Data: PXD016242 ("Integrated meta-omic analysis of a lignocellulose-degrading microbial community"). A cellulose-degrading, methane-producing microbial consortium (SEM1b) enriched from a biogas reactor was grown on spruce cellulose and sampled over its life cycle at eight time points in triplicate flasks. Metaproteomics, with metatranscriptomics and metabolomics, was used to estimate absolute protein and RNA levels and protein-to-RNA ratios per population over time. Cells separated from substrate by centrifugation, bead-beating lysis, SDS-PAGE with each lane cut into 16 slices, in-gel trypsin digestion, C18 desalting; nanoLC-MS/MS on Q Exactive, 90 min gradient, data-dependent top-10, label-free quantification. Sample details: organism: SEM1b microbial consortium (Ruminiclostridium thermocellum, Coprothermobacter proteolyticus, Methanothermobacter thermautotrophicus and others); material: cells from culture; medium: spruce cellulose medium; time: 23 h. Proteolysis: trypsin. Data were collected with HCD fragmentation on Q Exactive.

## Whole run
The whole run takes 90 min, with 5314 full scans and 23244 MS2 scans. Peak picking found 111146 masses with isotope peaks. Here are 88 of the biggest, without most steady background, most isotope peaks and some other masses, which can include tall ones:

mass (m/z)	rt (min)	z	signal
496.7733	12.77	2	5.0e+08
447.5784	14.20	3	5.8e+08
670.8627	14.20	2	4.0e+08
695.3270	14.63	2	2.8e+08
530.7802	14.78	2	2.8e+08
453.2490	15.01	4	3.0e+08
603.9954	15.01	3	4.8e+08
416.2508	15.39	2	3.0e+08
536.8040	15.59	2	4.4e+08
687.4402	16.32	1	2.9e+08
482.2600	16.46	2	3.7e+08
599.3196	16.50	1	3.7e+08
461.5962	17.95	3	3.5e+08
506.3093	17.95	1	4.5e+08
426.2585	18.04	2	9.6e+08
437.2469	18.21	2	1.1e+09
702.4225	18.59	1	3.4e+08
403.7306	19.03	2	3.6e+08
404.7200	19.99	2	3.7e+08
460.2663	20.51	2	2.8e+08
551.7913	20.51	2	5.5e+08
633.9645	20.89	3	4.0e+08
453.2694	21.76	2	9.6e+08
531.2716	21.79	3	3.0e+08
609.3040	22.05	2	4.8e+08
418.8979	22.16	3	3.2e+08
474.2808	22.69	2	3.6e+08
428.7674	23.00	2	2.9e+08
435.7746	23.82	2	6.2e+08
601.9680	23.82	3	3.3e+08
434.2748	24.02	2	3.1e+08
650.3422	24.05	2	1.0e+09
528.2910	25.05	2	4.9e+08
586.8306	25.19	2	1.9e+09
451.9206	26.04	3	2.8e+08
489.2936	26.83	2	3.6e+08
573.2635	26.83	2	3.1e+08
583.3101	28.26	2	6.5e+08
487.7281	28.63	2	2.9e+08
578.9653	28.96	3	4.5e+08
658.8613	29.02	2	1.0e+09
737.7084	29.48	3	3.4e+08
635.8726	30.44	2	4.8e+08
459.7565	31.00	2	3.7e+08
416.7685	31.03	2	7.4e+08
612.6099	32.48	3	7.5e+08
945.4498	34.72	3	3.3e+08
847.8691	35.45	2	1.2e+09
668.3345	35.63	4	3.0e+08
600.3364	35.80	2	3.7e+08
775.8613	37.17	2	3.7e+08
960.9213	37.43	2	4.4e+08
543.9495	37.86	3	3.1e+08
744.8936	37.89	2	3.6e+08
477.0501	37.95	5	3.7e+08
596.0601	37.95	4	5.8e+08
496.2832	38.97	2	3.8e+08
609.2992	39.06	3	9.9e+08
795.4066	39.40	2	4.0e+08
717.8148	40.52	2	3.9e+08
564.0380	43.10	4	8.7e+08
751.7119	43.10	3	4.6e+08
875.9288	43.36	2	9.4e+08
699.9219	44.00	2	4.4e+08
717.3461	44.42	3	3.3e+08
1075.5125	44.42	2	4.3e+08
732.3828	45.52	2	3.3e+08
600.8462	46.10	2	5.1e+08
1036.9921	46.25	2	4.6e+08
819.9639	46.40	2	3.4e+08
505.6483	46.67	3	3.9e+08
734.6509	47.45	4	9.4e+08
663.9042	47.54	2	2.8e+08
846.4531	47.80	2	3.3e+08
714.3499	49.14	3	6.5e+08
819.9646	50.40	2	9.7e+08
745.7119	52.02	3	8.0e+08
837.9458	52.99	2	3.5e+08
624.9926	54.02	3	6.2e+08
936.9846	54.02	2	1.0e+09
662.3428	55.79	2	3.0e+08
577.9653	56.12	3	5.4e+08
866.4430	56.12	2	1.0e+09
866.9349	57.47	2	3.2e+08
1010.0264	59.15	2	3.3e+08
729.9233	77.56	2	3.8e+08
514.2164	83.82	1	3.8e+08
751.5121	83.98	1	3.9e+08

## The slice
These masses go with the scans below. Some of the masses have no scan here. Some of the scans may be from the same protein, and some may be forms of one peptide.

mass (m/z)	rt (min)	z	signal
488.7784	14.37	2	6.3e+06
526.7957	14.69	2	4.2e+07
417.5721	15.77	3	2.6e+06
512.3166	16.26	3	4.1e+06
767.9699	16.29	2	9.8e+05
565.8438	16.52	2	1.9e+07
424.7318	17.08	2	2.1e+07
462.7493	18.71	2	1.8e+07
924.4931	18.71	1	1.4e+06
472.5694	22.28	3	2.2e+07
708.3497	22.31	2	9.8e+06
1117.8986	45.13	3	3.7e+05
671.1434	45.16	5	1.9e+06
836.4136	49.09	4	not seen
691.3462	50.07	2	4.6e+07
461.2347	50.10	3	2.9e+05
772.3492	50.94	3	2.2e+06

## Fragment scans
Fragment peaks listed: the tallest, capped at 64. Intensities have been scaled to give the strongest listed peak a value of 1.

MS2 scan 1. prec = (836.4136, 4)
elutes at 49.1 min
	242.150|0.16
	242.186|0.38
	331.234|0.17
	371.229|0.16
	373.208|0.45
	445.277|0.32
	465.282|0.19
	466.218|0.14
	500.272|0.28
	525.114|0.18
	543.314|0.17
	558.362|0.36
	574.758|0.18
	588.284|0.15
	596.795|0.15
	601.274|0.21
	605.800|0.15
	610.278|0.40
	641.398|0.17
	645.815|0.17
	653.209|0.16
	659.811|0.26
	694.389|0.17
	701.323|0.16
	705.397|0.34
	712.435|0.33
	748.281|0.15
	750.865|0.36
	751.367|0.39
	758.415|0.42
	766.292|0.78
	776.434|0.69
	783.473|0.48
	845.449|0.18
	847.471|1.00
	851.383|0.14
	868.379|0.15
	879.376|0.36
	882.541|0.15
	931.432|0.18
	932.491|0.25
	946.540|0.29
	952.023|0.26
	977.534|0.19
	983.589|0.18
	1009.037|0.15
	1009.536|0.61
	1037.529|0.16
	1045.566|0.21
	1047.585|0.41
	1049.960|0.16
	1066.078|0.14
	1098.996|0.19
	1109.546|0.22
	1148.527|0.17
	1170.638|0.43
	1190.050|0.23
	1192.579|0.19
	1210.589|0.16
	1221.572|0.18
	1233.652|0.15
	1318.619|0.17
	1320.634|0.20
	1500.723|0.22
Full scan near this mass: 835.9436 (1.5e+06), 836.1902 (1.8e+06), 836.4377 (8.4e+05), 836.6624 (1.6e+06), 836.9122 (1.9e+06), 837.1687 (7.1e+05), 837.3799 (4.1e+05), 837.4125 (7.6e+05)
Putative peptide: LKEEC[Trioxidation]DIPIFHDDQHGTAVVTVAAM[Oxidation]INALK 40%
Protein: Malic protein NAD-binding protein (Cthe_0344, A3DCA3, Acetivibrio thermocellus), if the peptide is right
Fragment annotation: 331.23 -> y3 | 445.28 -> y4 | 558.36 -> y5 | 705.40 -> y6 | 776.43 -> y7 | 847.47 -> y8 | 946.54 -> y9 | 1047.59 -> y10 | 242.19 -> b2 | 371.23 -> b3 | 500.27 -> b4 | 766.29 -> b6 | 879.38 -> b7 | 1099.00 -> b19^2+ | 1148.53 -> b20^2+ | 641.40 -> y6-64 | 712.44 -> y7-64 | 783.47 -> y8-64 | 882.54 -> y9-64 | 983.59 -> y10-64 | 748.28 -> b6-18 | 610.28 -> b10-17^2+ | 1190.05 -> b21-18^2+ | 851.38 -> a7 | 242.15 -> internal-VAA | 525.11 -> internal-EEC[Trioxidation]D

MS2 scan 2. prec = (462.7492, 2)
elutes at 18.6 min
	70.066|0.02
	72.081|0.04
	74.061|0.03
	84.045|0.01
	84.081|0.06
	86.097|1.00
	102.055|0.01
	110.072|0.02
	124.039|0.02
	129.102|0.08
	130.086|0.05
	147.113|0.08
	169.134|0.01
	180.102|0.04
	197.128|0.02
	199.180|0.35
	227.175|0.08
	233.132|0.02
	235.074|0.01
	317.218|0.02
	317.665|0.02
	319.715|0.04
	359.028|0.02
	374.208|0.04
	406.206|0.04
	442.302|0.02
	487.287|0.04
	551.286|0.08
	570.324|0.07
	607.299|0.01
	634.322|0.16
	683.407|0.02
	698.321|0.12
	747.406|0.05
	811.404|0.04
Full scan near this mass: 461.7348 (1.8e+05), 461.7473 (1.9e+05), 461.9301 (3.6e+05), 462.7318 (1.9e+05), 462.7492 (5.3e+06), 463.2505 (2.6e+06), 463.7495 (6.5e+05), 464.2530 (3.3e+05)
Putative peptide: LLM[Oxidation]SM[Oxidation]GLK 99%
Protein: Malic protein NAD-binding protein (Cthe_0344, A3DCA3, Acetivibrio thermocellus)
Fragment annotation: 147.11 -> y1 | 317.22 -> y3 | 551.29 -> y5 | 698.32 -> y6 | 811.40 -> y7 | 406.21 -> y7^2+ | 227.18 -> b2 | 374.21 -> b3 | 129.10 -> y1-18 | 130.09 -> y1-17 | 487.29 -> y5-64 | 634.32 -> y6-64 | 747.41 -> y7-64 | 199.18 -> a2 | 235.07 -> internal-M[Oxidation]S | 84.08 -> immonium K-17 | 86.10 -> immonium L/I

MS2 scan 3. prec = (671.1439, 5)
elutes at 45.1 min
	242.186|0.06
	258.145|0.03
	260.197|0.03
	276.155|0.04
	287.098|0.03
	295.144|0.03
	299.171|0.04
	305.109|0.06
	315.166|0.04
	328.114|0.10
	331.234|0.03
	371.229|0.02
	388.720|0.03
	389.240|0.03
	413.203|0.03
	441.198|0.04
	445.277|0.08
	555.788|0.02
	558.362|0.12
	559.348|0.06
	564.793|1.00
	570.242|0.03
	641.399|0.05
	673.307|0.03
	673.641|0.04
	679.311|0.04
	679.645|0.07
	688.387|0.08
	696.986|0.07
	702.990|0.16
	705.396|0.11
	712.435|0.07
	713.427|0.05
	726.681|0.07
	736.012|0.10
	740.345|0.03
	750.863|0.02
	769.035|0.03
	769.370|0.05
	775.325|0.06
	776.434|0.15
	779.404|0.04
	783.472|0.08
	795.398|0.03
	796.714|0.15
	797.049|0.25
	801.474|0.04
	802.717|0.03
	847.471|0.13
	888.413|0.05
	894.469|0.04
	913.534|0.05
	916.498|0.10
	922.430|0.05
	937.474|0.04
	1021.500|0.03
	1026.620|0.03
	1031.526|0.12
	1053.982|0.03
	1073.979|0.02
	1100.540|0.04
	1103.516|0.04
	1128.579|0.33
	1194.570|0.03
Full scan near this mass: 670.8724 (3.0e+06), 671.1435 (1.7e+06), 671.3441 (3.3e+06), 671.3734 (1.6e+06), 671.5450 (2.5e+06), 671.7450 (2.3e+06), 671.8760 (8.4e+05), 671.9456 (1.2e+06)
Putative peptide: LKEEC[Carbamidomethyl]DIPIFHDDQHGTAVVTVAAM[Oxidation]INALK 99%
Protein: Malic protein NAD-binding protein (Cthe_0344, A3DCA3, Acetivibrio thermocellus)
Fragment annotation: 260.20 -> y2 | 331.23 -> y3 | 445.28 -> y4 | 558.36 -> y5 | 705.40 -> y6 | 776.43 -> y7 | 388.72 -> y7^2+ | 847.47 -> y8 | 242.19 -> b2 | 371.23 -> b3 | 775.33 -> b6 | 888.41 -> b7 | 679.31 -> b17^3+ | 1053.98 -> b18^2+ | 702.99 -> b18^3+ | 1103.52 -> b19^2+ | 736.01 -> b19^3+ | 769.04 -> b20^3+ | 802.72 -> b21^3+ | 641.40 -> y6-64 | 712.44 -> y7-64 | 783.47 -> y8-64 | 740.35 -> b12-18^2+ | 1194.57 -> b21-18^2+ | 299.17 -> internal-INA | 679.65 -> b17^3+ M+1 | 769.37 -> b20^3+ M+1

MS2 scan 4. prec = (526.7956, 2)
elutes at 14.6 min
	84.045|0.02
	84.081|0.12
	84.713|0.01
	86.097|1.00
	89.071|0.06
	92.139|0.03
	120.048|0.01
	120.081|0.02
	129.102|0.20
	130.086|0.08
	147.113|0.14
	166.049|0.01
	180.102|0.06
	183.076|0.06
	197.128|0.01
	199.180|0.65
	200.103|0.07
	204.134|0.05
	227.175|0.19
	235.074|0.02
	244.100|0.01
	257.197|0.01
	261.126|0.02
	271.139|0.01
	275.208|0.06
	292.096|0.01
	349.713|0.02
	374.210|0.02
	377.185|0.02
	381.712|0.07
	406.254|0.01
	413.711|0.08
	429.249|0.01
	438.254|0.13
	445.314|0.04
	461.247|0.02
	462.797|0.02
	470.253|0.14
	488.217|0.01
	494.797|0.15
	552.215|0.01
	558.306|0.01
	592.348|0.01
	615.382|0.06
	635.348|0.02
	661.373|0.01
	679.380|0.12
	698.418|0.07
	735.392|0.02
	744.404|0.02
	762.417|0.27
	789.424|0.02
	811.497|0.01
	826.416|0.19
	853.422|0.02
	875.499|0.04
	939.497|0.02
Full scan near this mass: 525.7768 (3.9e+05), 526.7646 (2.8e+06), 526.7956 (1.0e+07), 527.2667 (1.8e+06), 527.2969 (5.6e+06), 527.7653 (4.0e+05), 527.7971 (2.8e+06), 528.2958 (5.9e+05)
Against scan 2, this peptide measures about 128.09 Da heavier. Recurring here: that scan's b2, b3 and y1. Moved by the same mass, divided by the ion's charge: scan 2's y3 to 445.31 (y4 here), y5 to 679.38 (y6 here), y6 to 826.42 (y7 here), y7 to 939.50 (y8 here), y7^2+ to 470.25 (y8^2+ here).
Putative peptide: LLM[Oxidation]SM[Oxidation]GLKK 99%
Protein: Malic protein NAD-binding protein (Cthe_0344, A3DCA3, Acetivibrio thermocellus)
Fragment annotation: 147.11 -> y1 | 275.21 -> y2 | 445.31 -> y4 | 592.35 -> y5 | 679.38 -> y6 | 826.42 -> y7 | 413.71 -> y7^2+ | 939.50 -> y8 | 470.25 -> y8^2+ | 227.18 -> b2 | 374.21 -> b3 | 461.25 -> b4 | 129.10 -> y1-18 | 130.09 -> y1-17 | 257.20 -> y2-18 | 615.38 -> y6-64 | 661.37 -> y6-18 | 762.42 -> y7-64 | 381.71 -> y7-64^2+ | 875.50 -> y8-64 | 438.25 -> y8-64^2+ | 199.18 -> a2 | 494.80 -> prec-64^2+ | 235.07 -> internal-M[Oxidation]S | 261.13 -> internal-LM[Oxidation] | 292.10 -> internal-SM[Oxidation]G | 84.08 -> immonium K-17 | 86.10 -> immonium L/I

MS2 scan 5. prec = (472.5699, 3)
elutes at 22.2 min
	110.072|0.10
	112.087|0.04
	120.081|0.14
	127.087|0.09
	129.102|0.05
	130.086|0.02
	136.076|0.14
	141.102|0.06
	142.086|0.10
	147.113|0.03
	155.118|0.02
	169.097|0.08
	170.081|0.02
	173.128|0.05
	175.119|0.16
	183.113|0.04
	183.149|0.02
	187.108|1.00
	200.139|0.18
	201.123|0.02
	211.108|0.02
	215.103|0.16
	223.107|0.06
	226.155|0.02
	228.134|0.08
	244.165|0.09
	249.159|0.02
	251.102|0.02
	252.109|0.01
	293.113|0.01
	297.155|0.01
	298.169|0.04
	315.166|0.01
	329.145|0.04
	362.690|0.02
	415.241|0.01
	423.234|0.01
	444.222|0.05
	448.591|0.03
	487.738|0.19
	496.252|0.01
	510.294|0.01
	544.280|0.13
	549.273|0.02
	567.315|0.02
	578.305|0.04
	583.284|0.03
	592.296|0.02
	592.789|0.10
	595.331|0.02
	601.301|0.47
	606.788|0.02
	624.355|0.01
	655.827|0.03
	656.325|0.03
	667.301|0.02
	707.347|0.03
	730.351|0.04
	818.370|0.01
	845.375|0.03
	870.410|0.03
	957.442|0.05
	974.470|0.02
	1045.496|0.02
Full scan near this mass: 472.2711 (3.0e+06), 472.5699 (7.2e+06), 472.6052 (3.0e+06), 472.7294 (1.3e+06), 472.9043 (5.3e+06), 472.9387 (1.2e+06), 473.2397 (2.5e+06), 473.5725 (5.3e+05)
Putative peptide: DVNLSYEYTRR 99%
Protein: Malic protein NAD-binding protein (Cthe_0344, A3DCA3, Acetivibrio thermocellus)
Fragment annotation: 175.12 -> y1 | 595.33 -> y4 | 298.17 -> y4^2+ | 362.69 -> y5^2+ | 444.22 -> y6^2+ | 974.47 -> y7 | 487.74 -> y7^2+ | 544.28 -> y8^2+ | 601.30 -> y9^2+ | 215.10 -> b2 | 329.15 -> b3 | 415.24 -> y3-17 | 578.31 -> y4-17 | 707.35 -> y5-17 | 870.41 -> y6-17 | 957.44 -> y7-17 | 592.30 -> y9-18^2+ | 592.79 -> y9-17^2+ | 187.11 -> a2 | 173.13 -> internal-LS-28 | 183.11 -> internal-LS-18 | 200.14 -> internal-NL-28 | 201.12 -> internal-LS | 223.11 -> internal-SY-28 | 228.13 -> internal-NL | 251.10 -> internal-SY | 293.11 -> internal-YE | 297.16 -> internal-NLS-18 | 315.17 -> internal-NLS | 112.09 -> immonium R-17 | 136.08 -> immonium Y

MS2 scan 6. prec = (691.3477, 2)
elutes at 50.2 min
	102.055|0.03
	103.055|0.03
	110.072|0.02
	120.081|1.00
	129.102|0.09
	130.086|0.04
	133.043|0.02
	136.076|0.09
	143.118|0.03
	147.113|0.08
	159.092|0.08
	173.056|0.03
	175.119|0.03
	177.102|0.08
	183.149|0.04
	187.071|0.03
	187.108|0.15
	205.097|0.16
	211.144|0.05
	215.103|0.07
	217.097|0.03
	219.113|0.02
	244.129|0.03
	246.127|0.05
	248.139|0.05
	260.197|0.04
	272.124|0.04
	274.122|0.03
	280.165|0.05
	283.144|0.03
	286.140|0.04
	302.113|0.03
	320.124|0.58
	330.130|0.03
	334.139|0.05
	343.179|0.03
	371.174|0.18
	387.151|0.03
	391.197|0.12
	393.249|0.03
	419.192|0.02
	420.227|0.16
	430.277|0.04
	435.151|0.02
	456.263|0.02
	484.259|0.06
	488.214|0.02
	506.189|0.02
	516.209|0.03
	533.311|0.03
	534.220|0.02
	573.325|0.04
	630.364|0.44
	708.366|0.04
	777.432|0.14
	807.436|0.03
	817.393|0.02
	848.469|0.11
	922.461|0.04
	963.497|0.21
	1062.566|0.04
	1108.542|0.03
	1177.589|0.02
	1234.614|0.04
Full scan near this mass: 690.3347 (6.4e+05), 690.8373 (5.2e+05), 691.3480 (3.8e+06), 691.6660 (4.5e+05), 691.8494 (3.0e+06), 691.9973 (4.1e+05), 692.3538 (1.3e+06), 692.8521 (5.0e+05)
Putative peptide: FGDVDAFPLC[Carbamidomethyl]IK 99%
Protein: Malic protein NAD-binding protein (Cthe_0344, A3DCA3, Acetivibrio thermocellus)
Fragment annotation: 147.11 -> y1 | 260.20 -> y2 | 420.23 -> y3 | 533.31 -> y4 | 630.36 -> y5 | 777.43 -> y6 | 848.47 -> y7 | 963.50 -> y8 | 1062.57 -> y9 | 1177.59 -> y10 | 1234.61 -> y11 | 205.10 -> b2 | 320.12 -> b3 | 419.19 -> b4 | 534.22 -> b5 | 129.10 -> y1-18 | 130.09 -> y1-17 | 302.11 -> b3-18 | 516.21 -> b5-18 | 177.10 -> a2 | 391.20 -> a4 | 183.15 -> internal-PL-28 | 187.07 -> internal-DA | 187.11 -> internal-DV-28 | 211.14 -> internal-PL | 215.10 -> internal-DV | 219.11 -> internal-AF | 246.13 -> internal-LC[Carbamidomethyl]-28 | 274.12 -> internal-LC[Carbamidomethyl] | 286.14 -> internal-VDA | 330.13 -> internal-DVD | 334.14 -> internal-DAF | 371.17 -> internal-PLC[Carbamidomethyl] | 387.15 -> internal-GDVD | 484.26 -> internal-PLC[Carbamidomethyl]I | 120.08 -> immonium F | 133.04 -> immonium C(cam)
Probable co-eluting peptide: DGVWDVYDGVVR (2+, m/z 690.34): 173.06 -> b2 | 175.12 -> y1 | 272.12 -> b3 | 430.28 -> y4 | 708.37 -> y6 | 807.44 -> y7 | 922.46 -> y8 | 1108.54 -> y9

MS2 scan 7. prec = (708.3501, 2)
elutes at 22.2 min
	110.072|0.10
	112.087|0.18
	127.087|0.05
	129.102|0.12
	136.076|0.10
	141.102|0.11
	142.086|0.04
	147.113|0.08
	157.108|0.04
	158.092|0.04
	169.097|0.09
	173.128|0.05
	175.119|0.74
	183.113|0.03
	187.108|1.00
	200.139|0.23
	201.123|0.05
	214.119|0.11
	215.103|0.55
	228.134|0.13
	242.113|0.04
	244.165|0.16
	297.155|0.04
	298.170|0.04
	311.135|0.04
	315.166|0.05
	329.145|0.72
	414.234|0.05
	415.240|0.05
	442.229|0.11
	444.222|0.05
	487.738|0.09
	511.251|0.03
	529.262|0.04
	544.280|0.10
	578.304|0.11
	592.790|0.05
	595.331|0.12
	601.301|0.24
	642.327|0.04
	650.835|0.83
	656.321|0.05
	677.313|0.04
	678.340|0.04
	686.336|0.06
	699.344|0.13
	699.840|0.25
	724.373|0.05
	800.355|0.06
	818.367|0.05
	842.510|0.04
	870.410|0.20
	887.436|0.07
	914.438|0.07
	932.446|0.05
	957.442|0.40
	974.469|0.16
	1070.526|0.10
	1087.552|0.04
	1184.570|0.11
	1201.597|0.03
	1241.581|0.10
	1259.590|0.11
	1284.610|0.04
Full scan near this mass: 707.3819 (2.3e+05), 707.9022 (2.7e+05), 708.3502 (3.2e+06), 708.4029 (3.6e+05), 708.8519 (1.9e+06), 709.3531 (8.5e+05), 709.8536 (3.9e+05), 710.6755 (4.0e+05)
The same neutral mass as scan 5, in a different charge state and at about the same time. The peaks in common include scan 5's b3, y1, y4, y6^2+, y7, y7^2+, y8^2+ and y9^2+.
Putative peptide: DVNLSYEYTRR 99%
Protein: Malic protein NAD-binding protein (Cthe_0344, A3DCA3, Acetivibrio thermocellus)
Fragment annotation: 175.12 -> y1 | 595.33 -> y4 | 724.37 -> y5 | 887.44 -> y6 | 444.22 -> y6^2+ | 974.47 -> y7 | 487.74 -> y7^2+ | 1087.55 -> y8 | 544.28 -> y8^2+ | 1201.60 -> y9 | 601.30 -> y9^2+ | 650.84 -> y10^2+ | 215.10 -> b2 | 329.15 -> b3 | 442.23 -> b4 | 529.26 -> b5 | 1241.58 -> b10 | 157.11 -> y1-18 | 158.09 -> y1-17 | 415.24 -> y3-17 | 578.30 -> y4-17 | 870.41 -> y6-17 | 957.44 -> y7-17 | 1070.53 -> y8-17 | 1184.57 -> y9-17 | 592.79 -> y9-17^2+ | 642.33 -> y10-17^2+ | 311.14 -> b3-18 | 511.25 -> b5-18 | 187.11 -> a2 | 414.23 -> a4 | 699.34 -> prec-18^2+ | 699.84 -> prec-17^2+ | 173.13 -> internal-LS-28 | 183.11 -> internal-LS-18 | 200.14 -> internal-NL-28 | 201.12 -> internal-LS | 214.12 -> internal-VN | 228.13 -> internal-NL | 297.16 -> internal-NLS-18 | 315.17 -> internal-NLS | 112.09 -> immonium R-17 | 136.08 -> immonium Y

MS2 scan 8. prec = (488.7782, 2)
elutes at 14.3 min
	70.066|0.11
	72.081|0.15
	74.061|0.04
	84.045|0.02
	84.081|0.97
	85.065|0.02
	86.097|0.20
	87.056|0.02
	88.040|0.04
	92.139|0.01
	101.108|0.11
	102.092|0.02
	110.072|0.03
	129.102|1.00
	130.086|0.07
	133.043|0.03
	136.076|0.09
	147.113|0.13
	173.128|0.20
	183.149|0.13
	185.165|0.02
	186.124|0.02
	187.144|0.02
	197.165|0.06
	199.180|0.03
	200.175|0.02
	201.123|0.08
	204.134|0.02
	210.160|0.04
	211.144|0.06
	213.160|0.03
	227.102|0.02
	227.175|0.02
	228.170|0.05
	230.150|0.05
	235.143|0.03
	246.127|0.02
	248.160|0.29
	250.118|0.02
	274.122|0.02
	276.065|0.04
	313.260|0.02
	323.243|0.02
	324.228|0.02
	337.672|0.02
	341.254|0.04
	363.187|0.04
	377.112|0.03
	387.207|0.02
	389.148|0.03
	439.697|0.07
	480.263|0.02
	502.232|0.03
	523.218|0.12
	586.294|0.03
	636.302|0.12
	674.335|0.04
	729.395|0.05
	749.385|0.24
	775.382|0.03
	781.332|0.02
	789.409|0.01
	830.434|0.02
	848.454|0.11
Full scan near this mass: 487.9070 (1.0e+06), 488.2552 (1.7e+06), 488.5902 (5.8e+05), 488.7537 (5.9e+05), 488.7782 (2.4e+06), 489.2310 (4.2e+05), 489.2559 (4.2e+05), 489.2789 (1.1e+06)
Putative peptide: KVILC[Carbamidomethyl]DTK 99%
Protein: Malic protein NAD-binding protein (Cthe_0344, A3DCA3, Acetivibrio thermocellus)
Fragment annotation: 147.11 -> y1 | 248.16 -> y2 | 363.19 -> y3 | 523.22 -> y4 | 636.30 -> y5 | 749.39 -> y6 | 848.45 -> y7 | 228.17 -> b2 | 341.25 -> b3 | 729.40 -> b6 | 129.10 -> y1-18 | 130.09 -> y1-17 | 230.15 -> y2-18 | 210.16 -> b2-18 | 211.14 -> b2-17 | 323.24 -> b3-18 | 324.23 -> b3-17 | 101.11 -> a1 | 200.18 -> a2 | 313.26 -> a3 | 480.26 -> prec-17^2+ | 377.11 -> internal-C[Carbamidomethyl]DT | 387.21 -> internal-ILC[Carbamidomethyl] | 389.15 -> internal-LC[Carbamidomethyl]D | 502.23 -> internal-ILC[Carbamidomethyl]D | 72.08 -> immonium V | 74.06 -> immonium T | 84.08 -> immonium K-17 | 86.10 -> immonium L/I | 88.04 -> immonium D | 133.04 -> immonium C(cam)

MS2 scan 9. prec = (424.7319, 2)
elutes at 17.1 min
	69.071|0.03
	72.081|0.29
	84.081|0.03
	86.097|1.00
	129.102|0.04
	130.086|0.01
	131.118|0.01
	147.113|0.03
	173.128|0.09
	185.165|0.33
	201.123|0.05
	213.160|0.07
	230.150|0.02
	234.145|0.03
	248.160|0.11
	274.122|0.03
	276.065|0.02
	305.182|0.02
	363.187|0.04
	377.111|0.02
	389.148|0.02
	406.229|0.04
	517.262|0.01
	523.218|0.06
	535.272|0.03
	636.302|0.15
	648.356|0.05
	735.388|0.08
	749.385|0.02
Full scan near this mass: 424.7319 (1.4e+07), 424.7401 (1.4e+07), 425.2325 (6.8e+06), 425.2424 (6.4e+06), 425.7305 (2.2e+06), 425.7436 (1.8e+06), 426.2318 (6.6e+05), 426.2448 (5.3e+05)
Compared with scan 8, the neutral mass is about 128.09 Da lighter. The peaks in common include that scan's y1, y2, y3, y4, y5 and y6. Shifted by that mass: scan 8's b3 to 213.16 (b2 here).
Putative peptide: VILC[Carbamidomethyl]DTK 99%
Protein: Malic protein NAD-binding protein (Cthe_0344, A3DCA3, Acetivibrio thermocellus)
Fragment annotation: 147.11 -> y1 | 248.16 -> y2 | 363.19 -> y3 | 523.22 -> y4 | 636.30 -> y5 | 749.39 -> y6 | 213.16 -> b2 | 129.10 -> y1-18 | 130.09 -> y1-17 | 230.15 -> y2-18 | 185.17 -> a2 | 274.12 -> internal-LC[Carbamidomethyl] | 276.07 -> internal-C[Carbamidomethyl]D | 377.11 -> internal-C[Carbamidomethyl]DT | 389.15 -> internal-LC[Carbamidomethyl]D | 72.08 -> immonium V | 84.08 -> immonium K-17 | 86.10 -> immonium L/I

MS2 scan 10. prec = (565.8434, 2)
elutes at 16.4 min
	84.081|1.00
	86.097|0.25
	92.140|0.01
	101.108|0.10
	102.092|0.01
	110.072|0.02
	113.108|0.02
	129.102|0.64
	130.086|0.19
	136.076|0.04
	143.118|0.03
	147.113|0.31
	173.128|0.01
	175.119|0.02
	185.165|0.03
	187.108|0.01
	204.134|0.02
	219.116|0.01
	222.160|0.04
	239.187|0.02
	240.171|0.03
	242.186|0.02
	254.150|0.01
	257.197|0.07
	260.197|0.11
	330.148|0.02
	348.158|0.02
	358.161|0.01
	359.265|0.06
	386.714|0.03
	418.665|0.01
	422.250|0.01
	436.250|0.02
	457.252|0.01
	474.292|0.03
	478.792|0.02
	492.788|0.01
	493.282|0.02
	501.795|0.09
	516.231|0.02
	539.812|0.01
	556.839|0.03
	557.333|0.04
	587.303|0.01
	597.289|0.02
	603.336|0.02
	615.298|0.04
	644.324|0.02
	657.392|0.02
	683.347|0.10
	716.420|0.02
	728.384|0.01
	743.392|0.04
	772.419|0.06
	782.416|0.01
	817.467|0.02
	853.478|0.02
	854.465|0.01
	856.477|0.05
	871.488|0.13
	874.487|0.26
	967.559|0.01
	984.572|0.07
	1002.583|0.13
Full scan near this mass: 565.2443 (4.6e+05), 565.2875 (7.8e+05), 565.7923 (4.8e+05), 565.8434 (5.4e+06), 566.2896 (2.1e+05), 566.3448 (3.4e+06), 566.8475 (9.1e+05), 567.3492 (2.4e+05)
Putative peptide: KKGTLEDVIK 99%
Protein: Malic protein NAD-binding protein (Cthe_0344, A3DCA3, Acetivibrio thermocellus)
Fragment annotation: 147.11 -> y1 | 260.20 -> y2 | 359.27 -> y3 | 474.29 -> y4 | 603.34 -> y5 | 716.42 -> y6 | 817.47 -> y7 | 874.49 -> y8 | 1002.58 -> y9 | 501.80 -> y9^2+ | 257.20 -> b2 | 657.39 -> b6 | 772.42 -> b7 | 386.71 -> b7^2+ | 871.49 -> b8 | 436.25 -> b8^2+ | 984.57 -> b9 | 492.79 -> b9^2+ | 129.10 -> y1-18 | 130.09 -> y1-17 | 242.19 -> y2-18 | 856.48 -> y8-18 | 493.28 -> y9-17^2+ | 239.19 -> b2-18 | 240.17 -> b2-17 | 853.48 -> b8-18 | 854.47 -> b8-17 | 101.11 -> a1 | 556.84 -> prec-18^2+ | 557.33 -> prec-17^2+ | 358.16 -> internal-LED | 84.08 -> immonium K-17 | 86.10 -> immonium L/I

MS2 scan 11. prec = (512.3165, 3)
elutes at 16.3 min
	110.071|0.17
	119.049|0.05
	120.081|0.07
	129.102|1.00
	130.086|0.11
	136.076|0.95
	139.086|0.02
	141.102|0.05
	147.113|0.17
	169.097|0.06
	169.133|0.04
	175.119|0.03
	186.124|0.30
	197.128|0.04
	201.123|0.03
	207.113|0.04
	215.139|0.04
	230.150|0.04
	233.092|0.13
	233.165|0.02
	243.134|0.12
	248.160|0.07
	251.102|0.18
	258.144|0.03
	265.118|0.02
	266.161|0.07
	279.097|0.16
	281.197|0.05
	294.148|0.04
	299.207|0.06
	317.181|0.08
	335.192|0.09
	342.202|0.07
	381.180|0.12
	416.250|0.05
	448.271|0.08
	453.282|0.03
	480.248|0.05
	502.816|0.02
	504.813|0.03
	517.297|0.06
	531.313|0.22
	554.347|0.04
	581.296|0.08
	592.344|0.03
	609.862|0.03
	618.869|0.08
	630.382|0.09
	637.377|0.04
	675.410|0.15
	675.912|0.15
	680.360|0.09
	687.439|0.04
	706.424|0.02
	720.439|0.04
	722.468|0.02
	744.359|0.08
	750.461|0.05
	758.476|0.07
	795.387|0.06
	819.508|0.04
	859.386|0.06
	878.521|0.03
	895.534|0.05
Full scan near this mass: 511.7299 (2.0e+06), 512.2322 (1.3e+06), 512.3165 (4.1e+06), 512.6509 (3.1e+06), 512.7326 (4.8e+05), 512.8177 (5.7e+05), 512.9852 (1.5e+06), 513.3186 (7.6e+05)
Putative peptide: GKIEVIHKVPVSTK 99%
Protein: Malic protein NAD-binding protein (Cthe_0344, A3DCA3, Acetivibrio thermocellus)
Fragment annotation: 147.11 -> y1 | 248.16 -> y2 | 335.19 -> y3 | 531.31 -> y5 | 266.16 -> y5^2+ | 630.38 -> y6 | 758.48 -> y7 | 895.53 -> y8 | 448.27 -> y8^2+ | 504.81 -> y9^2+ | 554.35 -> y10^2+ | 618.87 -> y11^2+ | 675.41 -> y12^2+ | 186.12 -> b2 | 299.21 -> b3 | 453.28 -> b8^2+ | 502.82 -> b9^2+ | 129.10 -> y1-18 | 130.09 -> y1-17 | 230.15 -> y2-18 | 317.18 -> y3-18 | 416.25 -> y4-18 | 609.86 -> y11-18^2+ | 169.10 -> b2-17 | 281.20 -> b3-18 | 141.10 -> b3-18^2+ | 342.20 -> internal-IEV | 110.07 -> immonium H | 675.91 -> y12^2+ M+1

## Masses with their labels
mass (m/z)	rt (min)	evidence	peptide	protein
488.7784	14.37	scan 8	KVILC[Carbamidomethyl]DTK	Malic protein NAD-binding protein (A3DCA3)
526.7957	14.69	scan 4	LLM[Oxidation]SM[Oxidation]GLKK	Malic protein NAD-binding protein (A3DCA3)
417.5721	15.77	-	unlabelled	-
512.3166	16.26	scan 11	GKIEVIHKVPVSTK	Malic protein NAD-binding protein (A3DCA3)
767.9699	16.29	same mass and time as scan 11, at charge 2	GKIEVIHKVPVSTK	Malic protein NAD-binding protein (A3DCA3)
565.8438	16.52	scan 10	KKGTLEDVIK	Malic protein NAD-binding protein (A3DCA3)
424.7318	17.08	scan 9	VILC[Carbamidomethyl]DTK	Malic protein NAD-binding protein (A3DCA3)
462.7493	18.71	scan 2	LLM[Oxidation]SM[Oxidation]GLK	Malic protein NAD-binding protein (A3DCA3)
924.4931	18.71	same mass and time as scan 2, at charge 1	LLM[Oxidation]SM[Oxidation]GLK	Malic protein NAD-binding protein (A3DCA3)
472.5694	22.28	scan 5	DVNLSYEYTRR	Malic protein NAD-binding protein (A3DCA3)
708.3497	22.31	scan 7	DVNLSYEYTRR	Malic protein NAD-binding protein (A3DCA3)
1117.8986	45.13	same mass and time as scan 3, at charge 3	LKEEC[Carbamidomethyl]DIPIFHDDQHGTAVVTVAAM[Oxidation]INALK	Malic protein NAD-binding protein (A3DCA3)
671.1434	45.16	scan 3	LKEEC[Carbamidomethyl]DIPIFHDDQHGTAVVTVAAM[Oxidation]INALK	Malic protein NAD-binding protein (A3DCA3)
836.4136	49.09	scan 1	LKEEC[Trioxidation]DIPIFHDDQHGTAVVTVAAM[Oxidation]INALK (only a guess)	Malic protein NAD-binding protein (A3DCA3), if the peptide is right
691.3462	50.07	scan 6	FGDVDAFPLC[Carbamidomethyl]IK	Malic protein NAD-binding protein (A3DCA3)
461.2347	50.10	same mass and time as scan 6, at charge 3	FGDVDAFPLC[Carbamidomethyl]IK	Malic protein NAD-binding protein (A3DCA3)
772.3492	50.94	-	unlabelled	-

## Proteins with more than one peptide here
- Scans 2, 3, 4, 5, 6, 7, 8, 9, 10 and 11: 9 peptides of Malic protein NAD-binding protein (Cthe_0344, A3DCA3, Acetivibrio thermocellus). These scans cover residues 16-29, 50-60, 98-109, 147-176, 202-217 and 243-252 of its 390 residues. Scan 1 may belong here too.